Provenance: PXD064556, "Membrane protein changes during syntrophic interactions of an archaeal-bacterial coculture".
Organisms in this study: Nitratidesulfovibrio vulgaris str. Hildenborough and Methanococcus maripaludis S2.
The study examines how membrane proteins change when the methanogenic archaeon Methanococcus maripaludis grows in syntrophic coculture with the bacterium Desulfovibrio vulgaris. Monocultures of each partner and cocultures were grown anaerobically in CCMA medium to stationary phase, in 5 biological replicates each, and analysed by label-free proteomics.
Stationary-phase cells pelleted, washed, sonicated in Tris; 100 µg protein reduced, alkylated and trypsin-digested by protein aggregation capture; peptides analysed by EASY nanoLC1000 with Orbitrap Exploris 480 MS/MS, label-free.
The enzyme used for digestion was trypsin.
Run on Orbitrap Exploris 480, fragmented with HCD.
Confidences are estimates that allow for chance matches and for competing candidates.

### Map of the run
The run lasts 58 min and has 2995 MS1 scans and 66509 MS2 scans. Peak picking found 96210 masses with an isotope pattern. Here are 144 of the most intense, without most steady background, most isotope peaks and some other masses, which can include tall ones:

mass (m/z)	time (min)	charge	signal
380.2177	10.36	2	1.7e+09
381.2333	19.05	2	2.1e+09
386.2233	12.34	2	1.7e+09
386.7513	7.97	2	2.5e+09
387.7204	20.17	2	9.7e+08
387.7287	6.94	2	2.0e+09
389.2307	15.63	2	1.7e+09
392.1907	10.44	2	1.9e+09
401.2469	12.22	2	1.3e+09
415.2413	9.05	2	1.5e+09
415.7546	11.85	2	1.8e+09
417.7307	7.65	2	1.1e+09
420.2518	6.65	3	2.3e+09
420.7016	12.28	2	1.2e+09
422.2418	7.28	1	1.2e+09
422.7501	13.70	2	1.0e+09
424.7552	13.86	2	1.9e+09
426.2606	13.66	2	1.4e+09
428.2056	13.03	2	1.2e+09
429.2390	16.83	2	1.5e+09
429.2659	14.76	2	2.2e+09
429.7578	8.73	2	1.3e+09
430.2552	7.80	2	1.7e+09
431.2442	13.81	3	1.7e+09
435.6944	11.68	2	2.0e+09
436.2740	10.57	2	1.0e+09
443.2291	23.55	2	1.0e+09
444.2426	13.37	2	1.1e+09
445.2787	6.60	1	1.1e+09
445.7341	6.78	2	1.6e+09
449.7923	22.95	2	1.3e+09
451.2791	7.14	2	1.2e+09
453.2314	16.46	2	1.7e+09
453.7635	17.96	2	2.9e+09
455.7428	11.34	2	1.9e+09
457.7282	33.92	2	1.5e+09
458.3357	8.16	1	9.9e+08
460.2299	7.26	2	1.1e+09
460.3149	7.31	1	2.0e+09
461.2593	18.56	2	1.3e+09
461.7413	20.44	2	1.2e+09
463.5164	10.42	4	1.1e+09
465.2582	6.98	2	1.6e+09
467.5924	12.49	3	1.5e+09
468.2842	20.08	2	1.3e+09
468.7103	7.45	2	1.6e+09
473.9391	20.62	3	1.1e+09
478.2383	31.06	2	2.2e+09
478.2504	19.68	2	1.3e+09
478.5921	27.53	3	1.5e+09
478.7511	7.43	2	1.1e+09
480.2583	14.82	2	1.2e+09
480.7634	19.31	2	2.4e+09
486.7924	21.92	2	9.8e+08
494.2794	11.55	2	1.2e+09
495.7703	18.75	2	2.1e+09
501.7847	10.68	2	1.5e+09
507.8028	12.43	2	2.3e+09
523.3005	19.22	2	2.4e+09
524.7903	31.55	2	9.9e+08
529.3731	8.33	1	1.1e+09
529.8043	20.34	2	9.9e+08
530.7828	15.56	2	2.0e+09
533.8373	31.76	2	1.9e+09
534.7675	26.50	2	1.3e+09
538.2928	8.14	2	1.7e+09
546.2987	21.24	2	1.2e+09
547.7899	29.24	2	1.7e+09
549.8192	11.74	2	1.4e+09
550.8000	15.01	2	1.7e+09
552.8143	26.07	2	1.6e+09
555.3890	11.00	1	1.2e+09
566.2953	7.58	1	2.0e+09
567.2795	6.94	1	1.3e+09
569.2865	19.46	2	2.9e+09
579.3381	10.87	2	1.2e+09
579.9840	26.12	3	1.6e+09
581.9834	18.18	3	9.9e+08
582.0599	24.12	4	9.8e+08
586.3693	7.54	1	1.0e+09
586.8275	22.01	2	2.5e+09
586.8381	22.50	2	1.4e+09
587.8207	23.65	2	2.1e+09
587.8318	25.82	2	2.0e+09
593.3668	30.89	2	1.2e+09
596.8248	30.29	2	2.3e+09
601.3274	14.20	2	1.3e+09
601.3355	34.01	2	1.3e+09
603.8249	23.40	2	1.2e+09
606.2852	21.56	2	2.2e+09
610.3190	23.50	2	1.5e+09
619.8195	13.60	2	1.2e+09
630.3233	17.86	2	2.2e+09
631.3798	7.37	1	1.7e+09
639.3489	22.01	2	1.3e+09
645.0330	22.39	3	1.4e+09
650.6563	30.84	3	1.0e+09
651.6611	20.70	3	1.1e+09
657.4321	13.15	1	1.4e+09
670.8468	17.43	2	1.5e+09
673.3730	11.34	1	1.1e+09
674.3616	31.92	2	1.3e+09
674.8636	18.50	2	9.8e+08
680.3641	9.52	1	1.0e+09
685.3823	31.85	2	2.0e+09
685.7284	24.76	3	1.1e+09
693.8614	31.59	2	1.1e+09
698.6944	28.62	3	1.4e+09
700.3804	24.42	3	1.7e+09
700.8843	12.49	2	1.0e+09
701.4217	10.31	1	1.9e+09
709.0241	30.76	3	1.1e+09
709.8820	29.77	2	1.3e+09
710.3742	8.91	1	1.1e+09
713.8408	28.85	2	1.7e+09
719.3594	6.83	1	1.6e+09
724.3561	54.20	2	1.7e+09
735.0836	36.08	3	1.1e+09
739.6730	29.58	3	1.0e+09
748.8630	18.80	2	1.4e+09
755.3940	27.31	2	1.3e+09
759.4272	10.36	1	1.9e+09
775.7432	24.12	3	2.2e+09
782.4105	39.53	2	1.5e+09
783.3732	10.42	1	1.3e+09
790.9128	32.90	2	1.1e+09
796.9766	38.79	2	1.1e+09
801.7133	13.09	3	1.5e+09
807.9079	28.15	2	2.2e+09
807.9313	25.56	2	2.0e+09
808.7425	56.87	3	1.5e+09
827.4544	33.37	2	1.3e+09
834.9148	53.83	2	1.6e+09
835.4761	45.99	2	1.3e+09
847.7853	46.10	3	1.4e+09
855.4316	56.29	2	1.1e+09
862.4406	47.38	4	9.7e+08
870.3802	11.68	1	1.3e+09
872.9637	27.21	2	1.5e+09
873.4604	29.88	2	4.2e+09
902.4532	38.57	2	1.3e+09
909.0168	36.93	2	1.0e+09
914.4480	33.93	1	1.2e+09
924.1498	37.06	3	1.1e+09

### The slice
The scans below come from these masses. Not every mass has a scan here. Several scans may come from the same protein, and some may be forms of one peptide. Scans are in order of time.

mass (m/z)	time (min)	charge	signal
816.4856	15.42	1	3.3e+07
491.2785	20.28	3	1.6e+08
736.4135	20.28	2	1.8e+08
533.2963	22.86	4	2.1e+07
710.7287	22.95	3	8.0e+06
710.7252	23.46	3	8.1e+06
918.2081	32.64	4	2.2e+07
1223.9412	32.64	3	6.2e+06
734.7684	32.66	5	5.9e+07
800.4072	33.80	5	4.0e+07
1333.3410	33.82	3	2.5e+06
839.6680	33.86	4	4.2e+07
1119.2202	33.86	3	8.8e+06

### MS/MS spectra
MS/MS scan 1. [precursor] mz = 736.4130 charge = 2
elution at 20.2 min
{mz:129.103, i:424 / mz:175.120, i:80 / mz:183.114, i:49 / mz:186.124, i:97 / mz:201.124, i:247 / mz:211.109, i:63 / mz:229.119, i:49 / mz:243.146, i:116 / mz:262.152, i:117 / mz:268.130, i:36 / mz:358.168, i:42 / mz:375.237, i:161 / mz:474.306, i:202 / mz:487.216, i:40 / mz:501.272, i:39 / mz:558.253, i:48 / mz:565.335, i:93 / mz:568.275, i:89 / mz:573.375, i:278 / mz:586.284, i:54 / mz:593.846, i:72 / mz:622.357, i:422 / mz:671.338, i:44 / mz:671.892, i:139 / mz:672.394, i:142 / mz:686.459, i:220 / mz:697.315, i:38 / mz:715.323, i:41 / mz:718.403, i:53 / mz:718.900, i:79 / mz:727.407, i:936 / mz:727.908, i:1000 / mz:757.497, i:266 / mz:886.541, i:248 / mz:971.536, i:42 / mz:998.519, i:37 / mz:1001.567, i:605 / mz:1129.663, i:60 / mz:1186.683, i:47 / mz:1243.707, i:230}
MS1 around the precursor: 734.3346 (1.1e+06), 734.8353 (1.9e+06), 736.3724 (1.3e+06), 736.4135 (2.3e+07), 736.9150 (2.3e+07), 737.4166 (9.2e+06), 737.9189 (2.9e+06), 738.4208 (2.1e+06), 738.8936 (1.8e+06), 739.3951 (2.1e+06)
Fragment ions: y1 +R (175.12) | y2 +S (262.15) | y3 +I (375.24) | y4 +V (474.31) | y5 +V (573.38) | y6 +I (686.46) | y7 +A (757.50) | y8 +E (886.54) | y9 +D (1001.57) | y10 +K (1129.66) | y10(2+) (565.34) | y11 +G (1186.68) | y11(2+) (593.85) | y12 +G (1243.71) | y12(2+) (622.36) | y13(2+) +V (671.89) | b2 +EV (229.12) | b6 (586.28) | b7 +E (715.32) | b7(2+) (358.17) | b10 +AIV (998.52) | b2-H2O (211.11) | b3-H2O (268.13) | b6-H2O (568.28) | b7-H2O (697.32) | a2 (201.12) | precursor-H2O(2+) (727.41) | int(GK) (186.12) | int(GGK) (243.15) | y13(2+)+i (672.39) | precursor-H2O(2+)+i (727.91)
Best candidate: EVGGKDEAIVVISR (99%)

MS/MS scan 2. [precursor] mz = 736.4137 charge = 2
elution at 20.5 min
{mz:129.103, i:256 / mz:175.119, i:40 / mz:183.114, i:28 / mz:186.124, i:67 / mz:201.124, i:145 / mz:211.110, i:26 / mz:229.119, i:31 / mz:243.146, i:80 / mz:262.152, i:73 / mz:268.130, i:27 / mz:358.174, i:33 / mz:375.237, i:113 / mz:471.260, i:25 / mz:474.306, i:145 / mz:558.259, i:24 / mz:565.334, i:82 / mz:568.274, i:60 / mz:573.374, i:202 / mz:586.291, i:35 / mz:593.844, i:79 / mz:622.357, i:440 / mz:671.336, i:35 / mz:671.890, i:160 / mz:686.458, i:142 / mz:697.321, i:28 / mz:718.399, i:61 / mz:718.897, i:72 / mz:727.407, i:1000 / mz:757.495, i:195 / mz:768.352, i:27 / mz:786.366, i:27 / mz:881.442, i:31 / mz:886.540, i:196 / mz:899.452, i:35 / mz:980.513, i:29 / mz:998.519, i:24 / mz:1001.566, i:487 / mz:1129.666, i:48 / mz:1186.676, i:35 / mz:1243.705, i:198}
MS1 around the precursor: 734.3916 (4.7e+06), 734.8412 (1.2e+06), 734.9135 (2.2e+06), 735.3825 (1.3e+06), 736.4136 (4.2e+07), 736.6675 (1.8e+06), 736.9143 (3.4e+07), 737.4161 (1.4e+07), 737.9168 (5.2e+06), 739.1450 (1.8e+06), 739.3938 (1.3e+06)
Same precursor as scan 1 and at about the same time. Recurring here: scan 1's y9, y10, y10(2+), y11, y11(2+), y12, y12(2+) and y13(2+).
Fragment ions: y1 +R (175.12) | y2 +S (262.15) | y3 +I (375.24) | y4 +V (474.31) | y5 +V (573.37) | y6 +I (686.46) | y7 +A (757.50) | y8 +E (886.54) | y9 +D (1001.57) | y10 +K (1129.67) | y10(2+) (565.33) | y11 +G (1186.68) | y11(2+) (593.84) | y12 +G (1243.71) | y12(2+) (622.36) | y13(2+) +V (671.89) | b2 +EV (229.12) | b5 +GGK (471.26) | b6 +D (586.29) | b8 +EA (786.37) | b9 +I (899.45) | b10 +V (998.52) | b2-H2O (211.11) | b3-H2O (268.13) | b6-H2O (568.27) | b7-H2O (697.32) | b8-H2O (768.35) | b9-H2O (881.44) | b10-H2O (980.51) | a2 (201.12) | precursor-H2O(2+) (727.41) | int(GK) (186.12) | int(GGK) (243.15) | int(GGKD) (358.17)
Best candidate: EVGGKDEAIVVISR (99%)

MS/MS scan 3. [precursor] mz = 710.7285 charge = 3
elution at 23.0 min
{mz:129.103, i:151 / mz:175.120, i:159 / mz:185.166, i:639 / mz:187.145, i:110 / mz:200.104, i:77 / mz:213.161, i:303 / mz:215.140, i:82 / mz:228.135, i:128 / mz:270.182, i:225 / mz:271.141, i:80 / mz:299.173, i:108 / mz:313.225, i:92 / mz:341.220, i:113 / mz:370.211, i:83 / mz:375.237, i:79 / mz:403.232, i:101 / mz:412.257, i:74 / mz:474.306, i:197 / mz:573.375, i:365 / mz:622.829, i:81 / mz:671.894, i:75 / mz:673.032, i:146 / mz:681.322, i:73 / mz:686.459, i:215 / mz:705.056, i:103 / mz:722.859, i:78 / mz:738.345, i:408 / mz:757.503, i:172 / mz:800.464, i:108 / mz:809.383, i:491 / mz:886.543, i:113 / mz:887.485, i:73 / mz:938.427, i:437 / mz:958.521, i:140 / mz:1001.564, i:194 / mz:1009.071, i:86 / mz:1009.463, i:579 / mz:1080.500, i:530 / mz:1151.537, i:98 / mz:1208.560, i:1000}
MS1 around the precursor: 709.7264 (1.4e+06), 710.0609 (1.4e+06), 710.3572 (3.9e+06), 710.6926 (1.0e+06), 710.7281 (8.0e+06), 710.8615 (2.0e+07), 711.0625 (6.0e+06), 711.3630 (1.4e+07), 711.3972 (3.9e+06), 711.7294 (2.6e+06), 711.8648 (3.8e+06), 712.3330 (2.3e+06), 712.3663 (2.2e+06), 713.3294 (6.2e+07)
Against scan 2, this peptide measures about 658.35 Da heavier. The peaks in common include that scan's y3, y4, y5, y6, y7, y8, y9 and y13(2+).
Fragment ions: y1 +R (175.12) | y3 +IS (375.24) | y4 +V (474.31) | y5 +V (573.38) | y6 +I (686.46) | y7 +A (757.50) | y8 +E (886.54) | y9 +D (1001.56) | y13(2+) (671.89) | y15(2+) +KE (800.46) | y17(2+) +NW(+15.99) (958.52) | y18(3+) +T (673.03) | b2 +IT (215.14) | b11(2+) (622.83) | b13(2+) +EA (722.86) | a2 (187.15) | precursor-NH3(3+) (705.06)
Best candidate: ITNW(+15.99)KEVGGKDEAIVVISR (75%); or another sequence or form (25%)

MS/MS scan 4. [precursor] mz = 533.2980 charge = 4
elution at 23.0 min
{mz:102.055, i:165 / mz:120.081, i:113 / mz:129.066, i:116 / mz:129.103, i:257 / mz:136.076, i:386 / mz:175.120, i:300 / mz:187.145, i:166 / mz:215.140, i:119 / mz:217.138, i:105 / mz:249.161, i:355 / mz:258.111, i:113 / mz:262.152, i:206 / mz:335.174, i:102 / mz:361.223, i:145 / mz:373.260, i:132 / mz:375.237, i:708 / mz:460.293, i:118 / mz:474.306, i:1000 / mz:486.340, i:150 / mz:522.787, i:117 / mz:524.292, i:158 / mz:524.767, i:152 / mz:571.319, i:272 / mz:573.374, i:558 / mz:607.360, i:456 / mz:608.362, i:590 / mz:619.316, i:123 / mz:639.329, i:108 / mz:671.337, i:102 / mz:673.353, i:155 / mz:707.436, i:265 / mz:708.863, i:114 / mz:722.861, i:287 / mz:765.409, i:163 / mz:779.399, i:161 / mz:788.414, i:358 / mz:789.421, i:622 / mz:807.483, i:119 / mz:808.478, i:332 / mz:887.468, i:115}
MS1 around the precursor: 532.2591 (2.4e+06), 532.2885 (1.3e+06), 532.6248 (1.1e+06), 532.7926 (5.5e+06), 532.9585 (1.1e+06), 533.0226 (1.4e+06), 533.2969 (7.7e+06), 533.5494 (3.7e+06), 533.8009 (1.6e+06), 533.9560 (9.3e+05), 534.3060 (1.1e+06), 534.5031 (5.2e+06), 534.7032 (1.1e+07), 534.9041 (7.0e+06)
Fragment ions: y1 +R (175.12) | y2 +S (262.15) | y3 +I (375.24) | y4 +V (474.31) | y5 +V (573.37) | b2 +IT (215.14) | b7 (887.47) | b13(2+) (722.86) | b14(2+) +I (779.40) | a2 (187.15) | Imm-E (102.06)
Best candidate: ITNW(+15.99)KEVGGKDEAIVVISR (35%); or another sequence or form (65%)

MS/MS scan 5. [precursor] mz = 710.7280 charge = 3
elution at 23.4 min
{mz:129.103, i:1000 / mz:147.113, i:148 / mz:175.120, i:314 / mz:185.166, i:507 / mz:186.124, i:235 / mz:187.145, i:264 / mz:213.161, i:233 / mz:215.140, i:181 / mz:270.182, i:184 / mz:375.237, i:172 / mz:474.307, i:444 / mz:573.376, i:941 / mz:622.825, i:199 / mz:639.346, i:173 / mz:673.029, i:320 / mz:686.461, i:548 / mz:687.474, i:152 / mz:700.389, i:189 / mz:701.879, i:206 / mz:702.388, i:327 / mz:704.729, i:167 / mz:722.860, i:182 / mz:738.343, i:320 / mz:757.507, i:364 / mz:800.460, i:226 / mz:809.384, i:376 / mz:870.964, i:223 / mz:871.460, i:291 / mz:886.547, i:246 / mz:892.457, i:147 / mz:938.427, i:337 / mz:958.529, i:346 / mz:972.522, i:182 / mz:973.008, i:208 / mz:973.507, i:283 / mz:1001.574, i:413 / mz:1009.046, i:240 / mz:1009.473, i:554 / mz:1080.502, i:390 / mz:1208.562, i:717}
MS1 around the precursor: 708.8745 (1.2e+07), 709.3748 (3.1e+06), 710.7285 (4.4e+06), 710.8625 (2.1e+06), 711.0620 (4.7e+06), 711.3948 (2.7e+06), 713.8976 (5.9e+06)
Compared with scan 2, the neutral mass is about 658.35 Da heavier. Recurring here: scan 2's y1, y3, y4, y5, y6, y7, y8 and y9.
Fragment ions: y1 +R (175.12) | y3 +IS (375.24) | y4 +V (474.31) | y5 +V (573.38) | y6 +I (686.46) | y7 +A (757.51) | y8 +E (886.55) | y9 +D (1001.57) | y15(2+) (800.46) | y17(2+) +NW(+15.99) (958.53) | y17(3+) (639.35) | y18(2+) +T (1009.05) | y18(3+) (673.03) | b2 +IT (215.14) | b11(2+) (622.83) | b13(2+) +EA (722.86) | a2 (187.15) | precursor-H2O(3+) (704.73) | int(IV-CO) (185.17) | int(GK) (186.12) | int(IV) (213.16)
Best candidate: ITNW(+15.99)KEVGGKDEAIVVISR (70%); or another sequence or form (30%)

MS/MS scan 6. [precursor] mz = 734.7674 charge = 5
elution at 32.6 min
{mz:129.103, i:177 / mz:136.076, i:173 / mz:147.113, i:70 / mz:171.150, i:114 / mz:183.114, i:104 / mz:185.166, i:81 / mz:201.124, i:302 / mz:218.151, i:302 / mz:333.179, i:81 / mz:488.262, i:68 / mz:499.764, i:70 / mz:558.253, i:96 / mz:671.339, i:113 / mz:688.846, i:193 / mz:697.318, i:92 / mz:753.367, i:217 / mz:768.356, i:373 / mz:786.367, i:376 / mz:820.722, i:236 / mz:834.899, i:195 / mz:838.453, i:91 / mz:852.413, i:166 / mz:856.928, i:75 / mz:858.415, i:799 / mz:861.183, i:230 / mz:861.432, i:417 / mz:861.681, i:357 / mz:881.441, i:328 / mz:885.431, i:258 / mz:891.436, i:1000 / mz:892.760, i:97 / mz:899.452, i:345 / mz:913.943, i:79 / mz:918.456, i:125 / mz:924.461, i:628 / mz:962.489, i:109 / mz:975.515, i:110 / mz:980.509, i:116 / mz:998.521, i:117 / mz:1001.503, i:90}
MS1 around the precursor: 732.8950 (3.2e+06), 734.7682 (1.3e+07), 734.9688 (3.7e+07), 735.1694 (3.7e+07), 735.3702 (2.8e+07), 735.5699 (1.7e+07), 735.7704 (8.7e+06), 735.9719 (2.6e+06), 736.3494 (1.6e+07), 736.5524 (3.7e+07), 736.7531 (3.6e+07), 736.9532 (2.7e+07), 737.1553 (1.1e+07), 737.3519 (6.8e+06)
Relative to scan 2, the neutral mass is about 2197.99 Da heavier. Shared peaks include that scan's b8, b9 and b10.
Fragment ions: y1 +K (147.11) | y2 +A (218.15) | y3 +D (333.18) | y7 (838.45) | y8 +H (975.52) | y8(2+) (488.26) | y11(2+) +SWQ (688.85) | y12(2+) +E (753.37) | y13(2+) +Y (834.90) | y14(2+) +T (885.43) | y15(2+) +G (913.94) | y21(3+) (820.72) | y22(3+) +I (858.42) | y23(3+) +V (891.44) | y24(3+) +V (924.46) | b8 (786.37) | b9 +I (899.45) | b10 +V (998.52) | b10(2+) (499.76) | y1-H2O (129.10) | b7-H2O (697.32) | b8-H2O (768.36) | b9-H2O (881.44) | b10-H2O (980.51) | a2 (201.12) | Imm-Y (136.08)
Best candidate: EVGGKDEAIVVISRDTSSGTYESWQHFVMKDAK (90%)

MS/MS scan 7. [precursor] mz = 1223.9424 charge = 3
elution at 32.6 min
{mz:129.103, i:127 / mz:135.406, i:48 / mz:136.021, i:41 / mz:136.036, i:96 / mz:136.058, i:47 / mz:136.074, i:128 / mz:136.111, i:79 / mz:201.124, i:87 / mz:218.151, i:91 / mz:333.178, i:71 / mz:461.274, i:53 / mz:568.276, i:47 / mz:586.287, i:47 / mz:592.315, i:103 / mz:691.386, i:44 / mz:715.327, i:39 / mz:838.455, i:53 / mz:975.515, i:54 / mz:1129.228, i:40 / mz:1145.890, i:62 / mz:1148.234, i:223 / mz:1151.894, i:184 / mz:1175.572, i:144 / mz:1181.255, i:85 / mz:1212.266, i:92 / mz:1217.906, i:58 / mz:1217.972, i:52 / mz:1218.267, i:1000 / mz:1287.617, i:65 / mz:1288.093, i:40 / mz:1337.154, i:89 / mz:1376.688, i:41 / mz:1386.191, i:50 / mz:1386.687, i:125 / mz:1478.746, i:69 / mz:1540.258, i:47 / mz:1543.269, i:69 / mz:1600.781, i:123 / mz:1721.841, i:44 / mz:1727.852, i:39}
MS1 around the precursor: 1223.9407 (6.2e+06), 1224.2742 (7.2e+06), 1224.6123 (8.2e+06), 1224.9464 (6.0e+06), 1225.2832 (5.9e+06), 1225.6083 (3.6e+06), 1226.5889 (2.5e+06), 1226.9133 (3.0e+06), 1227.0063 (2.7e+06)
Same neutral mass as scan 6, in a different charge state and at about the same time. The peaks in common include that scan's y2, y3, y7 and y8.
Fragment ions: y2 +AK (218.15) | y3 +D (333.18) | y4 +K (461.27) | y5 +M (592.32) | y6 +V (691.39) | y7 +F (838.46) | y8 +H (975.52) | y11 +SWQ (1376.69) | y24(2+) (1386.19) | b6 (586.29) | b7 +E (715.33) | y1-H2O (129.10) | b6-H2O (568.28) | a2 (201.12) | precursor-NH3(3+) (1218.27) | Imm-Y (136.07) | y24(2+)+i (1386.69)
Best candidate: EVGGKDEAIVVISRDTSSGTYESWQHFVMKDAK (90%)

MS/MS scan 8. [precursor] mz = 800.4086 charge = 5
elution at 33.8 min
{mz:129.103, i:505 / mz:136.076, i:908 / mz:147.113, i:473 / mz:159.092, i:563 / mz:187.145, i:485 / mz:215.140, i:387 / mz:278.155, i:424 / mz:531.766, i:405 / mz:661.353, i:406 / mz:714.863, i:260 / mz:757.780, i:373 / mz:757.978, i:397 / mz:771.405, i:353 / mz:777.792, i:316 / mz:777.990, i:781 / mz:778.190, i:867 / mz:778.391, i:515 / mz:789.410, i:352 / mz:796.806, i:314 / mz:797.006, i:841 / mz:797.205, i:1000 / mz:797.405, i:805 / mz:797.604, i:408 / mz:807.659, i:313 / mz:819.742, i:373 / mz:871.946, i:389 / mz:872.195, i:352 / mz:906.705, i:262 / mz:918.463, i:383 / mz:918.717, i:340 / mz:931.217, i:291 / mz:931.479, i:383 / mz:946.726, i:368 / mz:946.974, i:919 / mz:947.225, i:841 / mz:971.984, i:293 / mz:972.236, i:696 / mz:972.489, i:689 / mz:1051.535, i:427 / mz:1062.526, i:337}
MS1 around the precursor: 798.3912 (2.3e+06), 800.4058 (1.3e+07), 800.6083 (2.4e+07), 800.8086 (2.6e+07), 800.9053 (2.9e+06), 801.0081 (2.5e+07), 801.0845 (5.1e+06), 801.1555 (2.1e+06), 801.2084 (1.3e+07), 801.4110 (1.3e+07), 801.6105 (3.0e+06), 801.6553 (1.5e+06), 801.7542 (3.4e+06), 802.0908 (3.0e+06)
Fragment ions: y1 +K (147.11) | y2 +M (278.16) | y5 +HFV (661.35) | y6 +Q (789.41) | y8 +SW (1062.53) | y8(2+) (531.77) | y21(3+) (819.74) | y34(5+) (777.79) | b2 +IT (215.14) | b13(2+) (714.86) | b14(2+) +I (771.41) | y1-H2O (129.10) | a2 (187.15) | precursor-H2O(5+) (796.81) | precursor-NH3(5+) (797.01) | Imm-Y (136.08) | Imm-W (159.09) | y34(5+)+i (777.99) | y34(5+)+2i (778.19) | y34(5+)+3i (778.39) | precursor-NH3(5+)+i (797.21) | precursor-NH3(5+)+2i (797.41) | precursor-NH3(5+)+3i (797.60)
Best candidate: ITNWKEVGGKDEAIVVISRDTSSGTYESWQHFVMK (60%); or another sequence or form (40%)

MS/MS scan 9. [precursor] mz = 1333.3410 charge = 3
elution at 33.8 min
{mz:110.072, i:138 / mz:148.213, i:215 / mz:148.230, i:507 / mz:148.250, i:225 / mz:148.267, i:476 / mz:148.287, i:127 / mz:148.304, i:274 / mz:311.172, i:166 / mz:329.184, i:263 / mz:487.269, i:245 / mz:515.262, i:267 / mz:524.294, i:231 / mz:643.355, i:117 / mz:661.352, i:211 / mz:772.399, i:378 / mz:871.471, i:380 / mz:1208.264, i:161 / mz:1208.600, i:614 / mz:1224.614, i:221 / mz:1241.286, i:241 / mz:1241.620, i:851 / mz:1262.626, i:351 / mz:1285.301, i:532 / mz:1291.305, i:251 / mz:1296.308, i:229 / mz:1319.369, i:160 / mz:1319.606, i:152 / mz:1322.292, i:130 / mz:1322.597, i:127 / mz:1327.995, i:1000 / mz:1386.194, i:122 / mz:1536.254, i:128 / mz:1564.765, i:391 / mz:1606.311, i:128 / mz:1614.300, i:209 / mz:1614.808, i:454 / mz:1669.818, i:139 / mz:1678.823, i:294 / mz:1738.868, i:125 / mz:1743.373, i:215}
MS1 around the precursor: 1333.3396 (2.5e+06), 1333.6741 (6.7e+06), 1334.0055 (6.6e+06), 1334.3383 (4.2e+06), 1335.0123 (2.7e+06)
Fragment ions: y4 (524.29) | y5 +H (661.35) | b3 +ITN (329.18) | b4 +W (515.26) | b5 +K (643.36) | b6 +E (772.40) | b7 +V (871.47) | y30-NH3(2+) (1669.82) | b3-H2O (311.17) | a4 (487.27) | Imm-H (110.07)
Best candidate: ITNWKEVGGKDEAIVVISRDTSSGTYESWQHFVMK (60%); or another sequence or form (40%)

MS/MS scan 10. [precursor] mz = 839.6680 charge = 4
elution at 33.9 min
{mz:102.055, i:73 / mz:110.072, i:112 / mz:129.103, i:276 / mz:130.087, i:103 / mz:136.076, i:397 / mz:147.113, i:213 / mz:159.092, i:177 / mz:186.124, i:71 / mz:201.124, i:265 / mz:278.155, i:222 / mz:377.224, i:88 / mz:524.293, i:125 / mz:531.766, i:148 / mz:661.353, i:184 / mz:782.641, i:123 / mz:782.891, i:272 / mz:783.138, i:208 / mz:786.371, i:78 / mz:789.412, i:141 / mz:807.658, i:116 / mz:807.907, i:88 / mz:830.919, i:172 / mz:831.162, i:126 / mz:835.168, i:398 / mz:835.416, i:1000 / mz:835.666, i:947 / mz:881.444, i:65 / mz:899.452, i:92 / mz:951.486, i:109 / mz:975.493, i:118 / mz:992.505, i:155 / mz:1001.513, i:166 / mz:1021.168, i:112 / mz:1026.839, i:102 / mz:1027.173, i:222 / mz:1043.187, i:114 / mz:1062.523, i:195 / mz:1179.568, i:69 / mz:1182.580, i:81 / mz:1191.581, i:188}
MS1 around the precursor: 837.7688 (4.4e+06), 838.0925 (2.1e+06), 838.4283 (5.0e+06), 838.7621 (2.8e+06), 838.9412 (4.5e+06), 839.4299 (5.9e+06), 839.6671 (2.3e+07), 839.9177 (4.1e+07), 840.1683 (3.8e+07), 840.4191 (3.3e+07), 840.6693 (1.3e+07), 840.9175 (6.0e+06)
Against scan 6, the neutral mass is about 314.16 Da lighter. Shared peaks include scan 6's b8, b9 and y1. Shifted by that mass, divided by the ion's charge: scan 6's y7 to 524.29 (y4 here), y8 to 661.35 (y5 here), y11(2+) to 531.77 (y8(2+) here).
Fragment ions: y1 +K (147.11) | y2 +M (278.16) | y3 +V (377.22) | y4 +F (524.29) | y5 +H (661.35) | y6 +Q (789.41) | y7 +W (975.49) | y8 +S (1062.52) | y8(2+) (531.77) | y20(2+) (1179.57) | y28(3+) (1043.19) | y28(4+) (782.64) | b8 (786.37) | b9 +I (899.45) | b20(2+) (1001.51) | b28(3+) (1026.84) | y1-H2O (129.10) | y1-NH3 (130.09) | b9-H2O (881.44) | b20-H2O(2+) (992.51) | b23-NH3(2+) (1182.58) | a1 (102.06) | a2 (201.12) | precursor-H2O(4+) (835.17) | precursor-NH3(4+) (835.42) | int(GK) (186.12) | Imm-H (110.07) | Imm-Y (136.08) | Imm-W (159.09) | y28(4+)+i (782.89) | y28(4+)+2i (783.14) | precursor-NH3(4+)+i (835.67) | b28(3+)+i (1027.17)
Best candidate: EVGGKDEAIVVISRDTSSGTYESWQHFVMK (90%)

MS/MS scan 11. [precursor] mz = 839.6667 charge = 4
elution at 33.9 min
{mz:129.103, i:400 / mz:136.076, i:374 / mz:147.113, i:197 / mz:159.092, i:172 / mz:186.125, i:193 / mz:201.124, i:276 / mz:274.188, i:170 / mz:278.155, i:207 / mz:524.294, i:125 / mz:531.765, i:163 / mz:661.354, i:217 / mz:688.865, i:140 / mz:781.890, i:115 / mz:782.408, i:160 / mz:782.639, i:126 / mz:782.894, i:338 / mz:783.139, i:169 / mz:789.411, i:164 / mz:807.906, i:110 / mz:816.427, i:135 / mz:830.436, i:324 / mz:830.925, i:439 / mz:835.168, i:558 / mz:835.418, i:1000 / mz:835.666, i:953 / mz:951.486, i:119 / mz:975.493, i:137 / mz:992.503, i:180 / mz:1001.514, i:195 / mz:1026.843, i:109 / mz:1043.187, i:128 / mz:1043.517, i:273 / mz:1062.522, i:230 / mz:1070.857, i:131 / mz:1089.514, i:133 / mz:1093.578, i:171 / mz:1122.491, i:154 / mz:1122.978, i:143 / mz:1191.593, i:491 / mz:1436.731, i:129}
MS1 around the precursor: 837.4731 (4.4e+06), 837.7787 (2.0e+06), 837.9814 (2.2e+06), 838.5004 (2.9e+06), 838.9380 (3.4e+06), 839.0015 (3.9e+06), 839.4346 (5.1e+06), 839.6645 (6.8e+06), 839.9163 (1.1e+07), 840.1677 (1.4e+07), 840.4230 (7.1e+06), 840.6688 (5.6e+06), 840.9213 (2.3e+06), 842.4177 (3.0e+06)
The same precursor as scan 10 and at about the same time. The peaks in common include that scan's y4, y5, y6, y7, y8, y8(2+), y28(3+) and y28(4+).
Fragment ions: y1 +K (147.11) | y2 +M (278.16) | y4 +FV (524.29) | y5 +H (661.35) | y6 +Q (789.41) | y7 +W (975.49) | y8 +S (1062.52) | y8(2+) (531.77) | y28(3+) (1043.19) | y28(4+) (782.64) | b20(2+) (1001.51) | b28(3+) (1026.84) | y1-H2O (129.10) | b20-H2O(2+) (992.50) | a2 (201.12) | precursor-H2O(4+) (835.17) | precursor-NH3(4+) (835.42) | int(GK) (186.13) | Imm-Y (136.08) | Imm-W (159.09) | y28(4+)+i (782.89) | y28(4+)+2i (783.14) | precursor-NH3(4+)+i (835.67) | y28(3+)+i (1043.52)
Best candidate: EVGGKDEAIVVISRDTSSGTYESWQHFVMK (90%)

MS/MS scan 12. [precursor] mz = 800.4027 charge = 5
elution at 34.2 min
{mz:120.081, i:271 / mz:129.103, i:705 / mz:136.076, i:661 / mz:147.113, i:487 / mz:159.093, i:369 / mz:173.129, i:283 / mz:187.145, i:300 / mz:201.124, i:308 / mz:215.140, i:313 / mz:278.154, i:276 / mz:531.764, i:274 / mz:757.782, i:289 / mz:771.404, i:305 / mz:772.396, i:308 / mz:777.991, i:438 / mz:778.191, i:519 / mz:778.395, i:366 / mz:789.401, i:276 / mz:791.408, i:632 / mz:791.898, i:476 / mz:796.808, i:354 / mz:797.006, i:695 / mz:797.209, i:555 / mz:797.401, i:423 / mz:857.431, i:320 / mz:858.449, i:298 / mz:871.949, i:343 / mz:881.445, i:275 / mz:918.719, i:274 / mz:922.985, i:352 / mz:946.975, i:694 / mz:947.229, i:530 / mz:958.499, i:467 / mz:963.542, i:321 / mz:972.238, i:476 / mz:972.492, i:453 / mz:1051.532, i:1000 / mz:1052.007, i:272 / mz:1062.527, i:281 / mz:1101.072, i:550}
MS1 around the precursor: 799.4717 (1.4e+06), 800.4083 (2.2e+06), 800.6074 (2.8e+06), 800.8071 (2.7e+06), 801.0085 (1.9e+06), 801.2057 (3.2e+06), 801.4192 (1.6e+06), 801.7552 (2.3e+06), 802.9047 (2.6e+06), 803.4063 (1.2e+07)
Against scan 10, this peptide measures about 642.33 Da heavier. The peaks in common include scan 10's y1, y2, y6, y8 and y8(2+).
Fragment ions: y1 +K (147.11) | y2 +M (278.15) | y6 (789.40) | y8 +SW (1062.53) | y8(2+) (531.76) | y22(3+) (857.43) | b2 +IT (215.14) | b6 (772.40) | b14(2+) (771.40) | y1-H2O (129.10) | a2 (187.15) | precursor-H2O(5+) (796.81) | precursor-NH3(5+) (797.01) | Imm-F (120.08) | Imm-Y (136.08) | Imm-W (159.09) | precursor-NH3(5+)+i (797.21)
Best candidate: ITNWKEVGGKDEAIVVISRDTSSGTYESWQHFVMK (60%); or another sequence or form (40%)

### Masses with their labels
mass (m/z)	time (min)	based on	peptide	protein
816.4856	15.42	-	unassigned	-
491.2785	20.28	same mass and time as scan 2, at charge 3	EVGGKDEAIVVISR	pstS
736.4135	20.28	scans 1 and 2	EVGGKDEAIVVISR	pstS
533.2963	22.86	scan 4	ITNW(+15.99)KEVGGKDEAIVVISR (only a guess)	pstS, if the peptide is right
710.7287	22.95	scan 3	ITNW(+15.99)KEVGGKDEAIVVISR (uncertain)	pstS, if the peptide is right
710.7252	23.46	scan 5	ITNW(+15.99)KEVGGKDEAIVVISR (uncertain)	pstS, if the peptide is right
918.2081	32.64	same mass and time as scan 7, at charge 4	EVGGKDEAIVVISRDTSSGTYESWQHFVMKDAK	pstS
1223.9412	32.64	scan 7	EVGGKDEAIVVISRDTSSGTYESWQHFVMKDAK	pstS
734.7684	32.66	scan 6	EVGGKDEAIVVISRDTSSGTYESWQHFVMKDAK	pstS
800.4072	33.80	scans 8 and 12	ITNWKEVGGKDEAIVVISRDTSSGTYESWQHFVMK (uncertain)	pstS, if the peptide is right
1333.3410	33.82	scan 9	ITNWKEVGGKDEAIVVISRDTSSGTYESWQHFVMK (uncertain)	pstS, if the peptide is right
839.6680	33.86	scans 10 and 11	EVGGKDEAIVVISRDTSSGTYESWQHFVMK	pstS
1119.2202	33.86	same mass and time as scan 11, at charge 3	EVGGKDEAIVVISRDTSSGTYESWQHFVMK	pstS

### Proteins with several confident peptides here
- Scans 1, 2, 6, 7, 10 and 11: 3 peptides of Phosphate-binding protein (pstS, Q728X5, Nitratidesulfovibrio vulgaris). These scans cover residues 138-170 of its 270 residues. Scans 3, 4, 5, 8, 9 and 12 may belong here too.